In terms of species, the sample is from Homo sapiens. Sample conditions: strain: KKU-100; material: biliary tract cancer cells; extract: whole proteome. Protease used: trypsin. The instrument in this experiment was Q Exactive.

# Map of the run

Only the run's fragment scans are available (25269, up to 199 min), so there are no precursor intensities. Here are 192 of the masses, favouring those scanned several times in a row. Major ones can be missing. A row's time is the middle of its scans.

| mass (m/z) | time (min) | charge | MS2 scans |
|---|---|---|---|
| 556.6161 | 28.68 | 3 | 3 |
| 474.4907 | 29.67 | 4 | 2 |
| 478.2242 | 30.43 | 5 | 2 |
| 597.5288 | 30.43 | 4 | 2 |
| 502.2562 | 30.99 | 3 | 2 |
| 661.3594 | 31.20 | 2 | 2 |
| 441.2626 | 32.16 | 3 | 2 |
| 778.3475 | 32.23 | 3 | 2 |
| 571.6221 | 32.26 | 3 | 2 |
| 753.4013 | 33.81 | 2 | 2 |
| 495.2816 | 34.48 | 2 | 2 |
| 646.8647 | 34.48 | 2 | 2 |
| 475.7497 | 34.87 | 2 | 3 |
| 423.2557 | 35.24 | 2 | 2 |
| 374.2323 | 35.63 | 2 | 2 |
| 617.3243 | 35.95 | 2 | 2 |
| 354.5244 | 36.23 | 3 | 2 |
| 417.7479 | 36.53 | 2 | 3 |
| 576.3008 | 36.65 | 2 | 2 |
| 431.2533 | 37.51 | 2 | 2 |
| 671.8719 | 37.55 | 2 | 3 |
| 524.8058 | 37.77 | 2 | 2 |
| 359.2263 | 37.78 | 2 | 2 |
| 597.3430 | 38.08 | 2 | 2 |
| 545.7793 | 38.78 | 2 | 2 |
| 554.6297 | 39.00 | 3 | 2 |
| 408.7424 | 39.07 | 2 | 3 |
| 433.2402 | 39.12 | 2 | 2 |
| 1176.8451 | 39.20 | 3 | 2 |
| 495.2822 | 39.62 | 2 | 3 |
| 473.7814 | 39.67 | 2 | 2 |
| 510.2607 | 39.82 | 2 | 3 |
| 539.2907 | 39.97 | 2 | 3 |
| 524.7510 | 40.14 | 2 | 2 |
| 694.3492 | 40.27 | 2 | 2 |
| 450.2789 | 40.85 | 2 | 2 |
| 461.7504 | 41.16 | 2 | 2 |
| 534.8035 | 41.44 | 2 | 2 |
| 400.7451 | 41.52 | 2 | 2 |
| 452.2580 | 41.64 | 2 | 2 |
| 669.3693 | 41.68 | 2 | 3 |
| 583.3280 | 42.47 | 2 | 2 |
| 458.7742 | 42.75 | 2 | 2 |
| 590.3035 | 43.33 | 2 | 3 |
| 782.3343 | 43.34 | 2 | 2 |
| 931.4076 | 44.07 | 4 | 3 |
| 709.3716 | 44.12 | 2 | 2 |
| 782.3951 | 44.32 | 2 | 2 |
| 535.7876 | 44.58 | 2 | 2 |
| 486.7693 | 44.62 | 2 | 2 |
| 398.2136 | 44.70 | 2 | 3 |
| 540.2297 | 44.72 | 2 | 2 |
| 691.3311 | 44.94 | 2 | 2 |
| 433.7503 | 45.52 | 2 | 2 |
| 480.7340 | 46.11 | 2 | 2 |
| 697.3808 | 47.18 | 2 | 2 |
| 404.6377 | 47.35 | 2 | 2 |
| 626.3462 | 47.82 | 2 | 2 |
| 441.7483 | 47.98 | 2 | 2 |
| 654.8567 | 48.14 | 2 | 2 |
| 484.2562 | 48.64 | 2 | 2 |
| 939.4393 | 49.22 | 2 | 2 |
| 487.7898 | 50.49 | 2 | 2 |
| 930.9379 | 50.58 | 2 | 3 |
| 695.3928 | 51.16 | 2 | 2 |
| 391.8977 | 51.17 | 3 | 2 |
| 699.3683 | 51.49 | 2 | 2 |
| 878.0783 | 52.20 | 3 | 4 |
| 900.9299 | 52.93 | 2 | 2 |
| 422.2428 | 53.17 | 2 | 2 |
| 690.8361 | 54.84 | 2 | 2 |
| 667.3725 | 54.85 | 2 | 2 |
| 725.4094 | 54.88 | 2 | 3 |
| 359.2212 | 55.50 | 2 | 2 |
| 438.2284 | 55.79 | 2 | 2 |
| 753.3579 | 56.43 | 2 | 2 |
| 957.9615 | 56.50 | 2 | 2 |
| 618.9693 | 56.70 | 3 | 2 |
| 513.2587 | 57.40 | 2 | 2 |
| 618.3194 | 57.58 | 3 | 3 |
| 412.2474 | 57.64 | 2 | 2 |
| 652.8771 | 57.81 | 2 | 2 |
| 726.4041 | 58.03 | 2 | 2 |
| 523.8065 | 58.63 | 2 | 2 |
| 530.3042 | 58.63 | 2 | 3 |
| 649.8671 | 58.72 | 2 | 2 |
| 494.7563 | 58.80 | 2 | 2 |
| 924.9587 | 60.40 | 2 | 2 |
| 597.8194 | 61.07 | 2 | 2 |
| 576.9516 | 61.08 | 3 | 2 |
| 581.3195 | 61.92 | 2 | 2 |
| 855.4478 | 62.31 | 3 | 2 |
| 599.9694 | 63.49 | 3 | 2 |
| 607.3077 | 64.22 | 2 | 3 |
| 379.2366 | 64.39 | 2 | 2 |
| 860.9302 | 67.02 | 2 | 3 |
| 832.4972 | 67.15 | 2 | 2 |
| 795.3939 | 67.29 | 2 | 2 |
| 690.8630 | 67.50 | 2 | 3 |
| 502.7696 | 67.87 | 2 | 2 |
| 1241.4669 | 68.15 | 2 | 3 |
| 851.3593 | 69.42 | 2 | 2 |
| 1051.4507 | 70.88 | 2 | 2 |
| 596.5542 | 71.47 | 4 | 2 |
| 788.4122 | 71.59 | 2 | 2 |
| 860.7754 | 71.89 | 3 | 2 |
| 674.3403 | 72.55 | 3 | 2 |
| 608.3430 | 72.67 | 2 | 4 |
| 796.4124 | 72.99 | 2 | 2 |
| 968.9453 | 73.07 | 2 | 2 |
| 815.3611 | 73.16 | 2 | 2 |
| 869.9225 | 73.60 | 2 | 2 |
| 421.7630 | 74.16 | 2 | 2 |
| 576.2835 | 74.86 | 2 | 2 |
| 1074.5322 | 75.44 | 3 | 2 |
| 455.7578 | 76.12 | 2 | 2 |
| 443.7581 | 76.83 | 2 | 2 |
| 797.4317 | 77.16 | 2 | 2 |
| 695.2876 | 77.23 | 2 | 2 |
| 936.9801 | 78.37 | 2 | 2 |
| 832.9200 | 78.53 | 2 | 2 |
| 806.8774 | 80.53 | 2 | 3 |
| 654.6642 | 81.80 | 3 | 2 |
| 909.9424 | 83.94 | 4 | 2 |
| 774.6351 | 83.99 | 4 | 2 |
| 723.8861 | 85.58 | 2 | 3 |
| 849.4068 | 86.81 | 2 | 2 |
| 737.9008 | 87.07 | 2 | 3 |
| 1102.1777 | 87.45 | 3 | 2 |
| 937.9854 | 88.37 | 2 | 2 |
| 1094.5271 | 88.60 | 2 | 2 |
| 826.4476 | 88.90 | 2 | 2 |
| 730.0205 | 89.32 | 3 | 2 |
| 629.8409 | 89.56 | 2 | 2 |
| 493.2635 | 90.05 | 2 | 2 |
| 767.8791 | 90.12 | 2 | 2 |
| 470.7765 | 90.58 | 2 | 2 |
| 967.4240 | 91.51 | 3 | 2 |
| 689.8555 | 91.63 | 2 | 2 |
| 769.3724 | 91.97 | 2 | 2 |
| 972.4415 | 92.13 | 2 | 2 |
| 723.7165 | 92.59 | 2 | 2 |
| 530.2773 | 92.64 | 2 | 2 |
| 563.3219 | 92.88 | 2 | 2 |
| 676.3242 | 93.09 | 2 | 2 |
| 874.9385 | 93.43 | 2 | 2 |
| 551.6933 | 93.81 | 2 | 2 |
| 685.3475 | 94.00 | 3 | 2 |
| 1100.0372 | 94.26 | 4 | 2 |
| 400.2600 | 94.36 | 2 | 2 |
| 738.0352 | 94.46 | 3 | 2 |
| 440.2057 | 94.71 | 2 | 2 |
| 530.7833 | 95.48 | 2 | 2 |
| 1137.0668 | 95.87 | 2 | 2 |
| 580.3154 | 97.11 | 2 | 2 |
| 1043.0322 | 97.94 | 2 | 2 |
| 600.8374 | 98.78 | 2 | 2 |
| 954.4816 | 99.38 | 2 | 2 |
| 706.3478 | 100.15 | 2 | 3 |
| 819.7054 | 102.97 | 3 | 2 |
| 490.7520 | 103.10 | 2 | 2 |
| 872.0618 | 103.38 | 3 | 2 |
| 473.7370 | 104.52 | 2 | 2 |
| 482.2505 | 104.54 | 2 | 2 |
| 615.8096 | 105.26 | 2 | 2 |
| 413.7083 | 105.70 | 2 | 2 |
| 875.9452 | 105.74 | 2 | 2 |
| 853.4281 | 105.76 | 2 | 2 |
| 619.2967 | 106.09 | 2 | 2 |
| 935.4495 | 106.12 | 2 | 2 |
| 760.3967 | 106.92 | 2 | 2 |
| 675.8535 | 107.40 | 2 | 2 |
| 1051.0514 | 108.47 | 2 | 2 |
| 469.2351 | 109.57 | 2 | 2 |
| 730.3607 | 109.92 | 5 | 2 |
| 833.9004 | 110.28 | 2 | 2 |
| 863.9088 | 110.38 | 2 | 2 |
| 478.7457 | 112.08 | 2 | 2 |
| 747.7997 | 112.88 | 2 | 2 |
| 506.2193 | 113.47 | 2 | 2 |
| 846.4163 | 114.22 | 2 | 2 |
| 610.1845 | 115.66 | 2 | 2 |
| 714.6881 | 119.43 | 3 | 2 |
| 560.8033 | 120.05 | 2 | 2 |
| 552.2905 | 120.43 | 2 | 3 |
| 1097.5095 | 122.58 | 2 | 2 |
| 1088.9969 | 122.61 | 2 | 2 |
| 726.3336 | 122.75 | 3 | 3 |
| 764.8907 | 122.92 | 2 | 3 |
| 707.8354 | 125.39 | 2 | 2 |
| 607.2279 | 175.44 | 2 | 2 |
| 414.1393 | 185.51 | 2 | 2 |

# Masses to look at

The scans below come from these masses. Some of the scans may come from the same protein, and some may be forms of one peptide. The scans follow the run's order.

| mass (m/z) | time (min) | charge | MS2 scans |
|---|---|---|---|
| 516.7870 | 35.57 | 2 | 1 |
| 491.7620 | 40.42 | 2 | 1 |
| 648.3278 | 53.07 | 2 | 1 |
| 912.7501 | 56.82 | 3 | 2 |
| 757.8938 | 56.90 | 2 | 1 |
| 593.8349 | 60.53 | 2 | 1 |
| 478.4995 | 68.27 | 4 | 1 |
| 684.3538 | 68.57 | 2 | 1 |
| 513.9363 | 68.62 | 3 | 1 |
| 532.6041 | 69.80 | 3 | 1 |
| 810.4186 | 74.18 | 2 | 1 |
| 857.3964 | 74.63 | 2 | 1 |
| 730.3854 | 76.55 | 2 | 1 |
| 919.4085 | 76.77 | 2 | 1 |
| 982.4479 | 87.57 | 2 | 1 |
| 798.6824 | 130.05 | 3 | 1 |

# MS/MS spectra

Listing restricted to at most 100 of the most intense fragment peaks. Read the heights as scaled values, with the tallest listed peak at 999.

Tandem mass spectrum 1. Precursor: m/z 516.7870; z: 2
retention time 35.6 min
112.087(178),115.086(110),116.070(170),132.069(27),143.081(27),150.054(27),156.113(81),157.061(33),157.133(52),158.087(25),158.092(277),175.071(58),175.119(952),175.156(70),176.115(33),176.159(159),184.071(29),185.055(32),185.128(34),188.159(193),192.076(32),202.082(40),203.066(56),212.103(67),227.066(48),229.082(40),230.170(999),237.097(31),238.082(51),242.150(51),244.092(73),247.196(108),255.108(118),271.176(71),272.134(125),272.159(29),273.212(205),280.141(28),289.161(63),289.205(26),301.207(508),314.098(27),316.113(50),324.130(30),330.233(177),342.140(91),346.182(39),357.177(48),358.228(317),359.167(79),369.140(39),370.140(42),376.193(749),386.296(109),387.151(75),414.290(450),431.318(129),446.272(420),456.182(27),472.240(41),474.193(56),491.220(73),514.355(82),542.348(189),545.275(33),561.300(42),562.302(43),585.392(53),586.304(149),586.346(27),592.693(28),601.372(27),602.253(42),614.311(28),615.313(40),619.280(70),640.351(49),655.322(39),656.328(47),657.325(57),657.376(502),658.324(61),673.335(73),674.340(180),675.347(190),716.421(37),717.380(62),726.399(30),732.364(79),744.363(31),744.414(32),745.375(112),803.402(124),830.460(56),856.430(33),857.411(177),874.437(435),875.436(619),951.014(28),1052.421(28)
Fragment matches: 112.087 is R-NH3 immonium, 158.092 is y1-NH3, 175.119 is y1, 230.170 is tag ion, 272.134 is y2-NH3, 273.212 is a1, 289.161 is y2, 301.207 is b1, 357.177 is int LQD, 359.167 is y3-NH3, 376.193 is y3, 386.296 is a2, 414.290 is b2, 474.193 is y4-NH3, 491.220 is y4, 514.355 is a3, 542.348 is b3, 602.253 is y5-NH3, 619.280 is y5, 640.351 is b4-NH3, 657.376 is b4, 726.399 is b5-H2O, 732.364 is y6, 744.414 is b5
Assignment: [+229.1629]-ALQDSNR
Posterior probability: 0.99
Other contenders: -

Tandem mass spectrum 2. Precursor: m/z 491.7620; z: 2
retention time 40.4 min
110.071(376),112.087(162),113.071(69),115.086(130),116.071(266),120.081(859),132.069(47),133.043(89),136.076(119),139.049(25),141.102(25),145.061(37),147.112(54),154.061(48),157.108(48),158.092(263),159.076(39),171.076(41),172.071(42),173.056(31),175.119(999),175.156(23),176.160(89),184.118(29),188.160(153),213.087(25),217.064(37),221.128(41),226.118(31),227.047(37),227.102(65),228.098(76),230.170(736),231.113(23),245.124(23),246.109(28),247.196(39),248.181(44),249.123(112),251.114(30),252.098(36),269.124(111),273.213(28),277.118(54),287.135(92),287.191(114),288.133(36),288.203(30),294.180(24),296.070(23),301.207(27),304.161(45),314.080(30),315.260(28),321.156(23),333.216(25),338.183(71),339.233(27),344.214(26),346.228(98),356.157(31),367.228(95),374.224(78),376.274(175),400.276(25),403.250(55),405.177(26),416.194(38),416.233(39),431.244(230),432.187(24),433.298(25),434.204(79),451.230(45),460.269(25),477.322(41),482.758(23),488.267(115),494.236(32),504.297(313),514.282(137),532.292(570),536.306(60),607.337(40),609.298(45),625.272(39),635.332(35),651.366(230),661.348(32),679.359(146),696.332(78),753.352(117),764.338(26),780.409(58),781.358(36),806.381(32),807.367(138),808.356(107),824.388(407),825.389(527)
Fragment matches: 112.087 is R-NH3 immonium, 120.081 is F immonium, 157.108 is y1-H2O, 158.092 is y1-NH3, 175.119 is y1, 228.098 is int SGT-H2O, 230.170 is tag ion, 246.109 is int SGT, 287.135 is y2-NH3, 287.191 is b1, 304.161 is y2, 346.228 is a2, 374.224 is b2, 403.250 is a3, 431.244 is b3, 434.204 is y3-NH3, 451.230 is y3, 482.758 is precursor-H2O++, 504.297 is a4, 514.282 is b4-H2O, 532.292 is b4, 609.298 is y5, 651.366 is a5, 661.348 is b5-H2O, 679.359 is b5, 696.332 is y6
Assignment: [+229.1629]-GSGTFER
Posterior probability: 0.98
Other contenders: -

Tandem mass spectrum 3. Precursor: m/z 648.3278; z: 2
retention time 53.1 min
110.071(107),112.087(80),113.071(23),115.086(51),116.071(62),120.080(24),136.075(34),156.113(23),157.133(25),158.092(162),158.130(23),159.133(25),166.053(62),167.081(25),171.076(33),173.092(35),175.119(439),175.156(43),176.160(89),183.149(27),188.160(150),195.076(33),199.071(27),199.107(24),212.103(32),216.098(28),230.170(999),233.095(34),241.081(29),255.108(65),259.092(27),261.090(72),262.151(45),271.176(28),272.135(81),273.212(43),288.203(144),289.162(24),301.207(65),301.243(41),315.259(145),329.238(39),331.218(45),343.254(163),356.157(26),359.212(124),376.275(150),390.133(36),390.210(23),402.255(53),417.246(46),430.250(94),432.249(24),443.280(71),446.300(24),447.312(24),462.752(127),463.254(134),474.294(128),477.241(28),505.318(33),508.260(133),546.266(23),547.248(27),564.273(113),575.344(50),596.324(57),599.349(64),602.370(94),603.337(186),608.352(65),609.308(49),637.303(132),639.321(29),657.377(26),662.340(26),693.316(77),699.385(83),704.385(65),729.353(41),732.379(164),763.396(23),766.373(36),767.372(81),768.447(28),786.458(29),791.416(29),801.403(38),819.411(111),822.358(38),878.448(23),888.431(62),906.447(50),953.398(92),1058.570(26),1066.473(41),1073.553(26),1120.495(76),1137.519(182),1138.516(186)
Fragment matches: 112.087 is R-NH3 immonium, 158.092 is y1-NH3, 175.119 is y1, 230.170 is tag ion, 272.135 is y2-NH3, 289.162 is y2, 315.259 is a1, 343.254 is b1, 390.133 is int MEE, 390.210 is y3, 446.300 is a2, 474.294 is b2, 477.241 is y4, 546.266 is y5-H2O, 547.248 is y5-NH3, 564.273 is y5, 575.344 is a3, 603.337 is b3, 639.321 is precursor-H2O++, 693.316 is y6, 704.385 is a4, 732.379 is b4, 791.416 is a5, 801.403 is b5-H2O, 819.411 is b5, 822.358 is y7, 878.448 is a6, 888.431 is b6-H2O, 906.447 is b6, 953.398 is y8
Assignment: [+229.1629]-LMEESSTNR
Posterior probability: 0.99
Other contenders: -

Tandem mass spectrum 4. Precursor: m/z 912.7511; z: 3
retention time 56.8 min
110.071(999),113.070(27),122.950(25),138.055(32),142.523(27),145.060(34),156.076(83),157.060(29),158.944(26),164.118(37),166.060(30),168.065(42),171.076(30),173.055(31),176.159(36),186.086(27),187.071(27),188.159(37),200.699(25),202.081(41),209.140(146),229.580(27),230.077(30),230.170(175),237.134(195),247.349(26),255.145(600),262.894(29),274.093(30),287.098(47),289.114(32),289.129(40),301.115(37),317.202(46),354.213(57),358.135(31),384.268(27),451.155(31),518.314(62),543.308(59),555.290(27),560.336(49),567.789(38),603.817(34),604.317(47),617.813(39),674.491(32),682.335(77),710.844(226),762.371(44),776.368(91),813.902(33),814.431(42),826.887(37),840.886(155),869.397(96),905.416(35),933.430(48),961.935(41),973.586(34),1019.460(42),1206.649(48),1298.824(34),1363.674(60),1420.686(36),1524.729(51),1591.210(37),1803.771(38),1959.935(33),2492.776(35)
Fragment matches: 110.071 is H immonium, 145.060 is int GS, 173.055 is int GN[+0.9840], 186.086 is int GAG, 187.071 is int EG, 202.081 is int SN, 230.077 is int GGN[+0.9840], 230.170 is tag ion, 237.134 is y2-H2O, 255.145 is y2, 287.098 is int GGN[+0.9840]G, 289.114 is int SSN, 301.115 is int AGGN[+0.9840], 317.202 is b1, 354.213 is y3, 543.308 is b3-NH3, 555.290 is y5, 560.336 is b3, 617.813 is b10++, 682.335 is b11++, 710.844 is b12++, 776.368 is b13++, 814.431 is b6-NH3, 840.886 is b14++, 869.397 is b15++, 933.430 is b17++, 961.935 is b18++, 1019.460 is b19++, 1363.674 is b11, 1420.686 is b12
Assignment: [+229.1629]-SSRPSSSQSTEGMEGAGGN[+0.9840]GSSNVHV
Posterior probability: 0.85
Other contenders: -

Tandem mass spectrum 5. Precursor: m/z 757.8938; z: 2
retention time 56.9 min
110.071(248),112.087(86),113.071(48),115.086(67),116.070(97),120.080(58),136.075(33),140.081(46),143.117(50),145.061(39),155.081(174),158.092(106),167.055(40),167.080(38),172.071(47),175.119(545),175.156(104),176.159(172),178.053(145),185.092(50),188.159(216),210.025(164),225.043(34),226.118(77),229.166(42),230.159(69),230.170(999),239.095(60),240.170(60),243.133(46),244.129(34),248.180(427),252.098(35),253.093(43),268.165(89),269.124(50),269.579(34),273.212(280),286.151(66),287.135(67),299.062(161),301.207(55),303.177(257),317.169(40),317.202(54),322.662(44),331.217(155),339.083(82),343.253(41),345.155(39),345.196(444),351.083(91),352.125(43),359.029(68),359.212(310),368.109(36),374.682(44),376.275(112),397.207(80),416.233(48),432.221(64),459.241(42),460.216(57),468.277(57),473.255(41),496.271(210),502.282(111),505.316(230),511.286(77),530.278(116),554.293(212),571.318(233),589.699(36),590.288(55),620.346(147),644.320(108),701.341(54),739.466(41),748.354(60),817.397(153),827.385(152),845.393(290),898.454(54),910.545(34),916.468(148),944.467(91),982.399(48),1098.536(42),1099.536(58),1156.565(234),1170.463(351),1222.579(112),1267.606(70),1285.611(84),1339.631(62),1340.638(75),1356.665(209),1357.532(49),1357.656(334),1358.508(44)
Fragment matches: 112.087 is R-NH3 immonium, 158.092 is y1-NH3, 172.071 is int GGG, 175.119 is y1, 226.118 is int GSV-H2O, 230.170 is tag ion, 244.129 is int GSV, 268.165 is int PGI, 286.151 is y2-H2O, 287.135 is y2-NH3, 331.217 is a1, 359.212 is b1, 397.207 is int PGIE, 416.233 is b2, 473.255 is b3, 502.282 is a4, 530.278 is b4, 554.293 is y5-NH3, 571.318 is y5, 644.320 is b6, 701.341 is b7, 817.397 is a9, 827.385 is b9-H2O, 845.393 is b9, 916.468 is a10, 944.467 is b10, 1098.536 is b12, 1099.536 is y13, 1156.565 is y14
Assignment: [+229.1629]-Q[+0.9840]GGGGGGGSVPGIER
Posterior probability: 0.99
Other contenders: -

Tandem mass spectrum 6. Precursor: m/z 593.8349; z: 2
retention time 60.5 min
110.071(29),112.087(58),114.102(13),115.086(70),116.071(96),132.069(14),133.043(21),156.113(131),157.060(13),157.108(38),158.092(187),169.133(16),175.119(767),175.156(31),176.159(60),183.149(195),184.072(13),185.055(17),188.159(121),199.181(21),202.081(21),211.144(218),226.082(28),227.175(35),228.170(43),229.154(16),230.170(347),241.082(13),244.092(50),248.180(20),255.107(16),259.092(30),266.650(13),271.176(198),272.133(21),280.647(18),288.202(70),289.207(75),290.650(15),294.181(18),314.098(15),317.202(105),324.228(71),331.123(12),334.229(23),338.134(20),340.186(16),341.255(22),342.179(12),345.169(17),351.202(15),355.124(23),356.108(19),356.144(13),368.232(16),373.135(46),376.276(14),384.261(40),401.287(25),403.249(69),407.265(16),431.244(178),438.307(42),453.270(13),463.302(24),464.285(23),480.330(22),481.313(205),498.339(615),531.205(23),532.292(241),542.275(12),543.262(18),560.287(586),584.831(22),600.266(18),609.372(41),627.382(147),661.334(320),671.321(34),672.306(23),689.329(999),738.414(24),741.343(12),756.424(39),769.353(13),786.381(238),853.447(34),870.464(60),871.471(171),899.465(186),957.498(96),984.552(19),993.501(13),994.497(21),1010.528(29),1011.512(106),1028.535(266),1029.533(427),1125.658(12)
Fragment matches: 112.087 is R-NH3 immonium, 157.108 is y1-H2O, 158.092 is y1-NH3, 175.119 is y1, 183.149 is int PL-CO, 199.181 is int LL-CO, 211.144 is int PL, 226.082 is int NE-H2O, 227.175 is int LL, 230.170 is tag ion, 241.082 is int EE-H2O, 244.092 is int NE, 259.092 is int EE, 271.176 is y2-NH3, 288.202 is y2, 289.207 is a1, 317.202 is b1, 324.228 is int PLL, 338.134 is int EEP-H2O, 340.186 is int EPL, 355.124 is int NEE-H2O, 356.144 is int EEP, 373.135 is int NEE, 384.261 is y3-NH3, 401.287 is y3, 403.249 is a2, 431.244 is b2, 453.270 is int EPLL, 480.330 is y4-H2O, 481.313 is y4-NH3, 498.339 is y4, 532.292 is a3, 542.275 is b3-H2O, 543.262 is b3-NH3, 560.287 is b3, 584.831 is precursor-H2O++, 609.372 is y5-H2O, 627.382 is y5, 661.334 is a4, 671.321 is b4-H2O, 672.306 is b4-NH3, 689.329 is b4, 738.414 is y6-H2O, 756.424 is y6, 769.353 is b5-NH3, 786.381 is b5, 853.447 is y7-NH3, 870.464 is y7, 871.471 is a6, 899.465 is b6
Assignment: [+229.1629]-SNEEPLLR
Posterior probability: 0.99
Other contenders: -

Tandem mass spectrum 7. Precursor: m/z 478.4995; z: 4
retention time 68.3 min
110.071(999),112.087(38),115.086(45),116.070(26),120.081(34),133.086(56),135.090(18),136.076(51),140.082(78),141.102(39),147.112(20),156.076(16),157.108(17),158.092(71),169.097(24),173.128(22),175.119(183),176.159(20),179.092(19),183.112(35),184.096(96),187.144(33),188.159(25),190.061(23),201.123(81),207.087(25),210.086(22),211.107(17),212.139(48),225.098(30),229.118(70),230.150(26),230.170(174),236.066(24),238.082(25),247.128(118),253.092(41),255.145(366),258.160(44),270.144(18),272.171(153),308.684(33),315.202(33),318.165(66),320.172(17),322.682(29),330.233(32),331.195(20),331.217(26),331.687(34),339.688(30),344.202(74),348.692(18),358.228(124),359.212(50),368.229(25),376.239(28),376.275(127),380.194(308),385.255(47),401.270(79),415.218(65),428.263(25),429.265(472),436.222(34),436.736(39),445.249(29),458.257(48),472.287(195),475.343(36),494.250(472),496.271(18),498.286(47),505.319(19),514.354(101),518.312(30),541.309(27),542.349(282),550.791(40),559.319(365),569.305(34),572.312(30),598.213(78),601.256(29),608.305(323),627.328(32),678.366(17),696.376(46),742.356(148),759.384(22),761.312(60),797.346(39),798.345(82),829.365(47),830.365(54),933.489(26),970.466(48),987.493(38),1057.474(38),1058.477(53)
Fragment matches: 110.071 is H immonium, 112.087 is R-NH3 immonium, 157.108 is y1-H2O, 158.092 is y1-NH3, 173.128 is int SL-CO, 175.119 is y1, 183.112 is int SL-H2O, 201.123 is int SL, 207.087 is int HS-H2O, 225.098 is int HS, 229.118 is int DL, 230.170 is tag ion, 253.092 is int DH, 255.145 is y2-NH3, 258.160 is b2++, 272.171 is y2, 322.682 is b3++, 331.217 is a1, 339.688 is y6-H2O++, 348.692 is y6++, 359.212 is b1, 368.229 is y3-NH3, 380.194 is b4++, 385.255 is y3, 436.736 is b5++, 472.287 is y4, 494.250 is b6++, 498.286 is b2-NH3, 541.309 is y5-H2O, 550.791 is b7++, 559.319 is y5, 608.305 is b8++, 627.328 is b3-NH3, 678.366 is y6-H2O, 696.376 is y6, 742.356 is b4-NH3, 759.384 is b4, 970.466 is b6-NH3, 987.493 is b6
Assignment: [+229.1629]-EREDLDLDHSSLPR
Posterior probability: 0.99
Other contenders: -

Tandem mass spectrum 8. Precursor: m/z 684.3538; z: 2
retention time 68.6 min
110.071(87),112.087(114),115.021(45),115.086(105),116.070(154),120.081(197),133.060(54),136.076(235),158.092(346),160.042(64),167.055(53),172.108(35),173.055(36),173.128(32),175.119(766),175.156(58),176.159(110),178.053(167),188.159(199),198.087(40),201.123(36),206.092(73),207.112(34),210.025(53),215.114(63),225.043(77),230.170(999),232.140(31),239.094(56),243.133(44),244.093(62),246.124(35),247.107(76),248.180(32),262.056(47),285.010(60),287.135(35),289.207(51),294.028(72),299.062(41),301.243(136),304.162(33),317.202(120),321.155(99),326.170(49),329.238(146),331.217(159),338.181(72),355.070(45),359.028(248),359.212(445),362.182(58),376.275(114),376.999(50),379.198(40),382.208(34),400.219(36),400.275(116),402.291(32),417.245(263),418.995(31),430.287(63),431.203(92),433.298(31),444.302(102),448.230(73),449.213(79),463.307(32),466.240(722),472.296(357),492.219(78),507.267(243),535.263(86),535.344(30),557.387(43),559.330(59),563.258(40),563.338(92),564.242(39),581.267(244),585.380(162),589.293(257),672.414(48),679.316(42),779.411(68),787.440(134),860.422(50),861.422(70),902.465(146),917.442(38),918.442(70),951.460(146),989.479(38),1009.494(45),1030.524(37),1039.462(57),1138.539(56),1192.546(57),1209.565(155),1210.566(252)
Fragment matches: 112.087 is R-NH3 immonium, 136.076 is Y immonium, 158.092 is y1-NH3, 175.119 is y1, 230.170 is tag ion, 321.155 is y2-NH3, 331.217 is a1, 338.181 is y2, 359.212 is b1, 444.302 is a2, 448.230 is y3-H2O, 449.213 is y3-NH3, 466.240 is y3, 472.296 is b2, 557.387 is a3, 563.258 is y4-H2O, 564.242 is y4-NH3, 581.267 is y4, 585.380 is b3, 672.414 is b4, 787.440 is b5, 902.465 is b6, 1009.494 is y8, 1030.524 is b7
Assignment: [+229.1629]-ELISDN[+0.9840]QYR
Posterior probability: 0.99
Other contenders: -

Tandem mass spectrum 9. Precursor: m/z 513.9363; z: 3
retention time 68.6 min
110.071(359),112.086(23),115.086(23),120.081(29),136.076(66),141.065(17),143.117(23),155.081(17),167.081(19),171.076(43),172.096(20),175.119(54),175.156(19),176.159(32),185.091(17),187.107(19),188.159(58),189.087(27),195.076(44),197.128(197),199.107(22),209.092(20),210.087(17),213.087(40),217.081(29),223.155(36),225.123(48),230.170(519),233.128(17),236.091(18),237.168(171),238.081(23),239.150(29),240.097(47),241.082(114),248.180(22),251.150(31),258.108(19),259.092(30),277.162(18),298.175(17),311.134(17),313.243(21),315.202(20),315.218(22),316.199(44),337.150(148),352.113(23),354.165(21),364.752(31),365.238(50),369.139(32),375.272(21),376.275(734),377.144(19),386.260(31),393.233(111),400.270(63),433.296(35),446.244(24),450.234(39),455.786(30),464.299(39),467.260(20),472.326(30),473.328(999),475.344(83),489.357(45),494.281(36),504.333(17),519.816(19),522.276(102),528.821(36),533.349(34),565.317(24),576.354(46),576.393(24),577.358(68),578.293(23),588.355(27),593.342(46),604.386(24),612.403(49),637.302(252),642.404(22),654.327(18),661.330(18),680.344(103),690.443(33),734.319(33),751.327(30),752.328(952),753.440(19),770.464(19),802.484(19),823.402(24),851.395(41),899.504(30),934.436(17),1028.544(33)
Fragment matches: 136.076 is Y immonium, 185.091 is int DP-CO, 189.087 is int TD-CO, 213.087 is int DP, 217.081 is int TD, 230.170 is tag ion, 237.168 is y2++, 365.238 is a1, 376.275 is y1, 393.233 is b1, 473.328 is y2, 494.281 is a2, 522.276 is b2, 588.355 is y3, 637.302 is b3, 734.319 is b4-H2O, 752.328 is b4, 770.464 is y5-H2O, 823.402 is a5, 851.395 is b5, 934.436 is b6-H2O
Assignment: [+229.1629]-YEDDVTDPK[+229.1629]
Posterior probability: 0.99
Other contenders: -

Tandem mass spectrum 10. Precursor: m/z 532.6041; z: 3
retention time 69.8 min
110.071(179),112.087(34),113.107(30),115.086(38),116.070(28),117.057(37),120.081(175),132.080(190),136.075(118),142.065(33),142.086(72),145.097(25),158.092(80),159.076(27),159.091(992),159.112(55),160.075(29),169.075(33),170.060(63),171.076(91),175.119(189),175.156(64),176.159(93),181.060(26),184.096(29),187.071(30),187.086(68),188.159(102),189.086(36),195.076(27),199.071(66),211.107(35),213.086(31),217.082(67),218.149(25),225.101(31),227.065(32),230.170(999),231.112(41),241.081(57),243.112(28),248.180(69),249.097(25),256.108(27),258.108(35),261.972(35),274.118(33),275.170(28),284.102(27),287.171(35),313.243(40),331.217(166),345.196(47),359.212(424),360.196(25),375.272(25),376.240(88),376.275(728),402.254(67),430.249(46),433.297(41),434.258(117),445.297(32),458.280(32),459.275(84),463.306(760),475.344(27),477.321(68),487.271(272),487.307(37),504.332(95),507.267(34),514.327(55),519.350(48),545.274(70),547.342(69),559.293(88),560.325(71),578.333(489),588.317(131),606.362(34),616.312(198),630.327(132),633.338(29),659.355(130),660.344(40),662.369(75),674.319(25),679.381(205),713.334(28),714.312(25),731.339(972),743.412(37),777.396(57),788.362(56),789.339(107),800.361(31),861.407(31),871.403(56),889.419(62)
Fragment matches: 159.091 is W immonium, 189.086 is int TD-CO, 199.071 is int TD-H2O, 217.082 is int TD, 230.170 is tag ion, 258.108 is int QE, 331.217 is a1, 359.212 is b1, 376.275 is y1, 445.297 is y2-H2O, 459.275 is a2, 463.306 is y2, 487.271 is b2, 560.325 is y3-H2O, 578.333 is y3, 588.317 is a3, 616.312 is b3, 679.381 is y4, 713.334 is b4-H2O, 714.312 is b4-NH3, 731.339 is b4
Assignment: [+229.1629]-EQEDWTDSK[+229.1629]
Posterior probability: 0.99
Other contenders: -

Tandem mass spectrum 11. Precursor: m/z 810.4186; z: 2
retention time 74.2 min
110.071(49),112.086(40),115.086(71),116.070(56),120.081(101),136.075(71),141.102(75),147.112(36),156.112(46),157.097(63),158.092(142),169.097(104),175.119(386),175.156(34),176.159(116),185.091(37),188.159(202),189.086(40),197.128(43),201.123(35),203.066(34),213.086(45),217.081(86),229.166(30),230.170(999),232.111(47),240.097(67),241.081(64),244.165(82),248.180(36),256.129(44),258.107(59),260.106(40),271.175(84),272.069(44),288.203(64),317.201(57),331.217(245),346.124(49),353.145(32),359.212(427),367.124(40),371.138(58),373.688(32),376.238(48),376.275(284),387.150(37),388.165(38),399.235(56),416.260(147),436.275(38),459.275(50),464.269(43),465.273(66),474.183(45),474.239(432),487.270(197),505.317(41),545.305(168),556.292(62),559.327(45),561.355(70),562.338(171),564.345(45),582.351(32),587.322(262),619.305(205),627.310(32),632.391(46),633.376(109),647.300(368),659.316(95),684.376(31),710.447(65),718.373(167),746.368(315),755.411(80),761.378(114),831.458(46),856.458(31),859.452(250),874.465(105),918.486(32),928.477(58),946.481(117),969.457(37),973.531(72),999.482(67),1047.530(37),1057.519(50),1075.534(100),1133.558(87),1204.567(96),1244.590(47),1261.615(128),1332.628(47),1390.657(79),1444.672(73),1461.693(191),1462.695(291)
Fragment matches: 112.086 is R-NH3 immonium, 158.092 is y1-NH3, 175.119 is y1, 230.170 is tag ion, 271.175 is y2-NH3, 288.203 is y2, 331.217 is a1, 346.124 is int SEE, 359.212 is b1, 387.150 is int EEQ, 388.165 is int QC[+57.0215]V, 399.235 is y3-NH3, 416.260 is y3, 459.275 is a2, 474.183 is int SEEQ, 487.270 is b2, 545.305 is y4, 619.305 is a3, 647.300 is b3, 718.373 is a4, 746.368 is b4, 761.378 is y6, 831.458 is a5, 856.458 is y7-H2O, 859.452 is b5, 874.465 is y7, 918.486 is a6, 928.477 is b6-H2O, 946.481 is b6, 973.531 is y8, 1047.530 is a7, 1057.519 is b7-H2O, 1075.534 is b7, 1133.558 is y9, 1204.567 is b8, 1244.590 is y10-NH3, 1261.615 is y10, 1332.628 is b9
Assignment: [+229.1629]-EQC[+57.0215]VLSEEQIR
Posterior probability: 0.99
Other contenders: -

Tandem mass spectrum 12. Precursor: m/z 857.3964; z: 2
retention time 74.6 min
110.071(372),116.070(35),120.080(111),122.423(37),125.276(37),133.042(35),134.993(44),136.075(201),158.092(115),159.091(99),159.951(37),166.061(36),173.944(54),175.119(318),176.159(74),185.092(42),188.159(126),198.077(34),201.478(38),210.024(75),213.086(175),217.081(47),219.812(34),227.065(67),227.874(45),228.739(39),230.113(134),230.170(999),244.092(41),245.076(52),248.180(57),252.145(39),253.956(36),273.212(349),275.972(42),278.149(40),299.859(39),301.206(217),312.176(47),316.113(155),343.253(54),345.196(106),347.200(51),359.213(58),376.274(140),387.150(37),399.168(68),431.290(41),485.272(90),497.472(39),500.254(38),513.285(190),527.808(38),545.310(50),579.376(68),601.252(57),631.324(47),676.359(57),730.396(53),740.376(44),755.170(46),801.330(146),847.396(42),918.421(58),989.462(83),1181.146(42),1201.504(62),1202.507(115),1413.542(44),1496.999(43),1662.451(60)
Fragment matches: 110.071 is H immonium, 133.042 is C(cam) immonium, 158.092 is y1-NH3, 159.091 is W immonium, 175.119 is y1, 230.170 is tag ion, 273.212 is a1, 301.206 is b1, 312.176 is y2, 316.113 is int DAE, 399.168 is int PDW, 513.285 is b3, 601.252 is y4, 801.330 is y6, 1201.504 is y9
Assignment: [+229.1629]-APDWVDAEEC[+57.0215]HR
Posterior probability: 0.99
Other contenders: -

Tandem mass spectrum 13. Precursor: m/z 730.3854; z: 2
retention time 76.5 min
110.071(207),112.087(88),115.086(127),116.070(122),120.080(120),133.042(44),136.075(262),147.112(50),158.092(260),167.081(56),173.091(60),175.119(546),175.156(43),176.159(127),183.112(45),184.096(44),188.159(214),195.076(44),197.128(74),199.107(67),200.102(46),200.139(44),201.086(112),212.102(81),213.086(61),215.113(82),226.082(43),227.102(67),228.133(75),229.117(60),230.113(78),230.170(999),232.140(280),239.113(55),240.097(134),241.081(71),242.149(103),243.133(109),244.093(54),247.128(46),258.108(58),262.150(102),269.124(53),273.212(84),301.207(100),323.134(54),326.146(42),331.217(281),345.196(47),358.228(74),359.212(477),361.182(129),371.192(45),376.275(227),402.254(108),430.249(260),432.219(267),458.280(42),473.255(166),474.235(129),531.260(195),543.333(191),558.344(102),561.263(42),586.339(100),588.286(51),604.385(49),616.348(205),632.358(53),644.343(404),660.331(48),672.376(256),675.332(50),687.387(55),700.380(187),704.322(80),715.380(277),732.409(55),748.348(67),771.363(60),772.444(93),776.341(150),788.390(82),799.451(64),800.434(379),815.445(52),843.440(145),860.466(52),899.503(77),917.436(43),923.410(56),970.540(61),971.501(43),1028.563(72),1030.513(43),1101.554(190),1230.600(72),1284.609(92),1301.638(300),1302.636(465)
Fragment matches: 112.087 is R-NH3 immonium, 158.092 is y1-NH3, 175.119 is y1, 215.113 is y2-NH3, 230.170 is tag ion, 232.140 is y2, 331.217 is a1, 359.212 is b1, 361.182 is y3, 371.192 is int LEQ, 402.254 is a2, 430.249 is b2, 543.333 is b3, 561.263 is y5, 660.331 is y6, 672.376 is b4, 771.363 is y7-NH3, 772.444 is a5, 788.390 is y7, 800.434 is b5, 899.503 is b6, 917.436 is y8, 970.540 is b7, 1030.513 is y9, 1101.554 is y10
Assignment: [+229.1629]-EALEQVAEEGR
Posterior probability: 0.99
Other contenders: -

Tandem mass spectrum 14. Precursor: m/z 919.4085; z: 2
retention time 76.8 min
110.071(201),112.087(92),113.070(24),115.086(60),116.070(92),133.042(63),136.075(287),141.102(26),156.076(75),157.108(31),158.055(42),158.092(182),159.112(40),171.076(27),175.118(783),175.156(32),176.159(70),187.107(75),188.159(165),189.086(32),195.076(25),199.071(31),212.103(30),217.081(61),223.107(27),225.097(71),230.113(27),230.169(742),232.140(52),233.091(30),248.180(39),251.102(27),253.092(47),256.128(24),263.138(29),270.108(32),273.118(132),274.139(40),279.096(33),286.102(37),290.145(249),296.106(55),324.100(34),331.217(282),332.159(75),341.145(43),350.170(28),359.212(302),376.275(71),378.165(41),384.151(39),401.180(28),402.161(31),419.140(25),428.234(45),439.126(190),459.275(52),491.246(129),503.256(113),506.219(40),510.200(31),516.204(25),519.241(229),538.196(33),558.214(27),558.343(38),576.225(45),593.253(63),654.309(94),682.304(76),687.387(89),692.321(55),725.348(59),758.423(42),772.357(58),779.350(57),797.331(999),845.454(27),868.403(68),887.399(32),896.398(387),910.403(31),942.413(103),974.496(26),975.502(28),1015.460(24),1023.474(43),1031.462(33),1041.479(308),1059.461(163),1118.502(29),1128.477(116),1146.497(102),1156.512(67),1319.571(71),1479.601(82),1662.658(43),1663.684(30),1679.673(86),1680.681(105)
Fragment matches: 112.087 is R-NH3 immonium, 133.042 is C(cam) immonium, 136.075 is Y immonium, 157.108 is y1-H2O, 158.092 is y1-NH3, 159.112 is int SV-CO, 175.118 is y1, 187.107 is int SV, 189.086 is int SE-CO, 199.071 is int SE-H2O, 217.081 is int SE, 223.107 is int YS-CO, 230.169 is tag ion, 233.091 is int YS-H2O, 251.102 is int YS, 256.128 is int SVS-H2O, 263.138 is int VY, 273.118 is y2-NH3, 274.139 is int SVS, 279.096 is int YD, 290.145 is y2, 296.106 is int C[+57.0215]Y-CO, 324.100 is int C[+57.0215]Y, 331.217 is a1, 332.159 is int VYS-H2O, 350.170 is int VYS, 359.212 is b1, 378.165 is int YDV, 401.180 is y3-H2O, 402.161 is y3-NH3, 419.140 is int SSED, 439.126 is int C[+57.0215]YD, 491.246 is a2, 506.219 is y4, 519.241 is b2, 538.196 is int C[+57.0215]YDV, 576.225 is y5-NH3, 593.253 is y5, 654.309 is a3, 682.304 is b3, 692.321 is y6, 779.350 is y7, 797.331 is b4, 868.403 is a5, 896.398 is b5, 910.403 is precursor-H2O++, 942.413 is y8, 1023.474 is y9-H2O, 1031.462 is a6, 1041.479 is y9, 1059.461 is b6, 1118.502 is a7, 1128.477 is b7-H2O, 1146.497 is b7, 1156.512 is y10, 1319.571 is y11, 1479.601 is y12, 1663.684 is b12
Assignment: [+229.1629]-EC[+57.0215]YDVYSVSSEDR
Posterior probability: 0.99
Other contenders: -

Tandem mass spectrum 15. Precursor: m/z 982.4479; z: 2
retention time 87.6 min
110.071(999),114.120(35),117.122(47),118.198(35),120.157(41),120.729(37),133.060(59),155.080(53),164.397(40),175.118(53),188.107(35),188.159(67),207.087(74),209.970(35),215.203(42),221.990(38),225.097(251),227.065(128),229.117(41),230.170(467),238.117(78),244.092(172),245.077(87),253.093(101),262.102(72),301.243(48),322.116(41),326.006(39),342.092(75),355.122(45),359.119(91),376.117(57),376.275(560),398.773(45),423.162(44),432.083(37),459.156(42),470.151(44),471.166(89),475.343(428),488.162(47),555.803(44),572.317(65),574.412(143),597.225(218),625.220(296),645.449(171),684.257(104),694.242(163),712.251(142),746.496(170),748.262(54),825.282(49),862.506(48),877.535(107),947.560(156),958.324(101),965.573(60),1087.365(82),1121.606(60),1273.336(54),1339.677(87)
Fragment matches: 110.071 is H immonium, 207.087 is int HS-H2O, 225.097 is int HS, 227.065 is b2-H2O, 230.170 is tag ion, 244.092 is int DQ, 245.077 is b2, 253.093 is int DH, 355.122 is b3-H2O, 359.119 is int DQD, 376.117 is int MDE, 376.275 is y1, 470.151 is b4-H2O, 471.166 is int DHSM, 475.343 is y2, 488.162 is b4, 574.412 is y3, 597.225 is a5, 625.220 is b5, 645.449 is y4, 684.257 is a6, 694.242 is b6-H2O, 712.251 is b6, 746.496 is y5, 825.282 is b7-H2O, 877.535 is y6, 958.324 is b8, 1087.365 is b9, 1121.606 is y8, 1339.677 is y10
Assignment: [+42.0106]-SDQDHSMDEMTAVVK[+229.1629]
Posterior probability: 0.99
Other contenders: -

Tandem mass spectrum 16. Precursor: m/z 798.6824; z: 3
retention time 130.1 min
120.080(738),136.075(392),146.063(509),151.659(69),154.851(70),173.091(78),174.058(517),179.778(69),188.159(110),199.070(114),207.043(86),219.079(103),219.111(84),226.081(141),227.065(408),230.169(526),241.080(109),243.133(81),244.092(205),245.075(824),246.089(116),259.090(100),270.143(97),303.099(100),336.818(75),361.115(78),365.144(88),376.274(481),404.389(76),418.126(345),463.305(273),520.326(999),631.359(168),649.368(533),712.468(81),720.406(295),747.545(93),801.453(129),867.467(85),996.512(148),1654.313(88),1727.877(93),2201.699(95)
Fragment matches: 120.080 is F immonium, 136.075 is Y immonium, 146.063 is a1, 174.058 is b1, 219.111 is int FA, 226.081 is int NE-H2O, 227.065 is int ED-H2O, 230.169 is tag ion, 241.080 is int EE-H2O, 243.133 is int IE, 244.092 is int NE, 245.075 is int ED, 246.089 is int MN, 259.090 is int EE, 303.099 is b2, 361.115 is int DMN, 365.144 is int YSN, 376.274 is y1, 418.126 is b3, 463.305 is y2, 520.326 is y3, 631.359 is y4-H2O, 649.368 is y4, 720.406 is y5, 867.467 is y6, 996.512 is y7
Assignment: [+42.0106]-MEDMNEYSNIEEFAEGSK[+229.1629]
Posterior probability: 0.99
Other contenders: -

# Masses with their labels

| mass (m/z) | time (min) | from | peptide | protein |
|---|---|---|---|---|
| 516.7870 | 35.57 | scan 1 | [+229.1629]-ALQDSNR | GCN1 |
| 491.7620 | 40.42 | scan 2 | [+229.1629]-GSGTFER | HGS |
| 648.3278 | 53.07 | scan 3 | [+229.1629]-LMEESSTNR | PKD2 |
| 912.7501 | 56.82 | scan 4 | [+229.1629]-SSRPSSSQSTEGMEGAGGN[+0.9840]GSSNVHV | PKD2 |
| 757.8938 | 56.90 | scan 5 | [+229.1629]-Q[+0.9840]GGGGGGGSVPGIER | HNRNPM |
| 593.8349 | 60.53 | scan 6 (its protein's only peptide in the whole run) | [+229.1629]-SNEEPLLR | RRM2B (rests on one peptide) |
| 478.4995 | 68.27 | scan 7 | [+229.1629]-EREDLDLDHSSLPR | PKD2 |
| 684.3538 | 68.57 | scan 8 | [+229.1629]-ELISDN[+0.9840]QYR | MCM3 |
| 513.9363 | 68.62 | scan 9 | [+229.1629]-YEDDVTDPK[+229.1629] | VPS13C |
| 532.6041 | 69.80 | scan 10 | [+229.1629]-EQEDWTDSK[+229.1629] | VPS13C |
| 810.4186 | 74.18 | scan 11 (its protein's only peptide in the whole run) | [+229.1629]-EQC[+57.0215]VLSEEQIR | NR1H2 (rests on one peptide) |
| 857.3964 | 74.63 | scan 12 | [+229.1629]-APDWVDAEEC[+57.0215]HR | HGS |
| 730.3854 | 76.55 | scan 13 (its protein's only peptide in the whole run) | [+229.1629]-EALEQVAEEGR | ITPRIP (rests on one peptide) |
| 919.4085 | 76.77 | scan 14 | [+229.1629]-EC[+57.0215]YDVYSVSSEDR | PKD2 |
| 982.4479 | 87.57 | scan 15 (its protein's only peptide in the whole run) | [+42.0106]-SDQDHSMDEMTAVVK[+229.1629] | SP1 (rests on one peptide) |
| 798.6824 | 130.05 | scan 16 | [+42.0106]-MEDMNEYSNIEEFAEGSK[+229.1629] | HNRNPDL |

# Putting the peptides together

- Scans 2 and 12: 2 peptides of Hepatocyte growth factor-regulated tyrosine kinase substrate (HGS, O14964). These scans cover residues 4-10 and 157-168 of its 777 residues.
- Scans 3, 4, 7 and 14: 4 peptides of Polycystin-2 (PKD2, Q13563). These scans cover residues 205-213, 343-355, 785-798 and 943-968 of its 968 residues.
- Scans 9 and 10: 2 peptides of Intermembrane lipid transfer protein VPS13C (VPS13C, Q709C8). These scans cover residues 205-213 and 1919-1927 of its 3753 residues.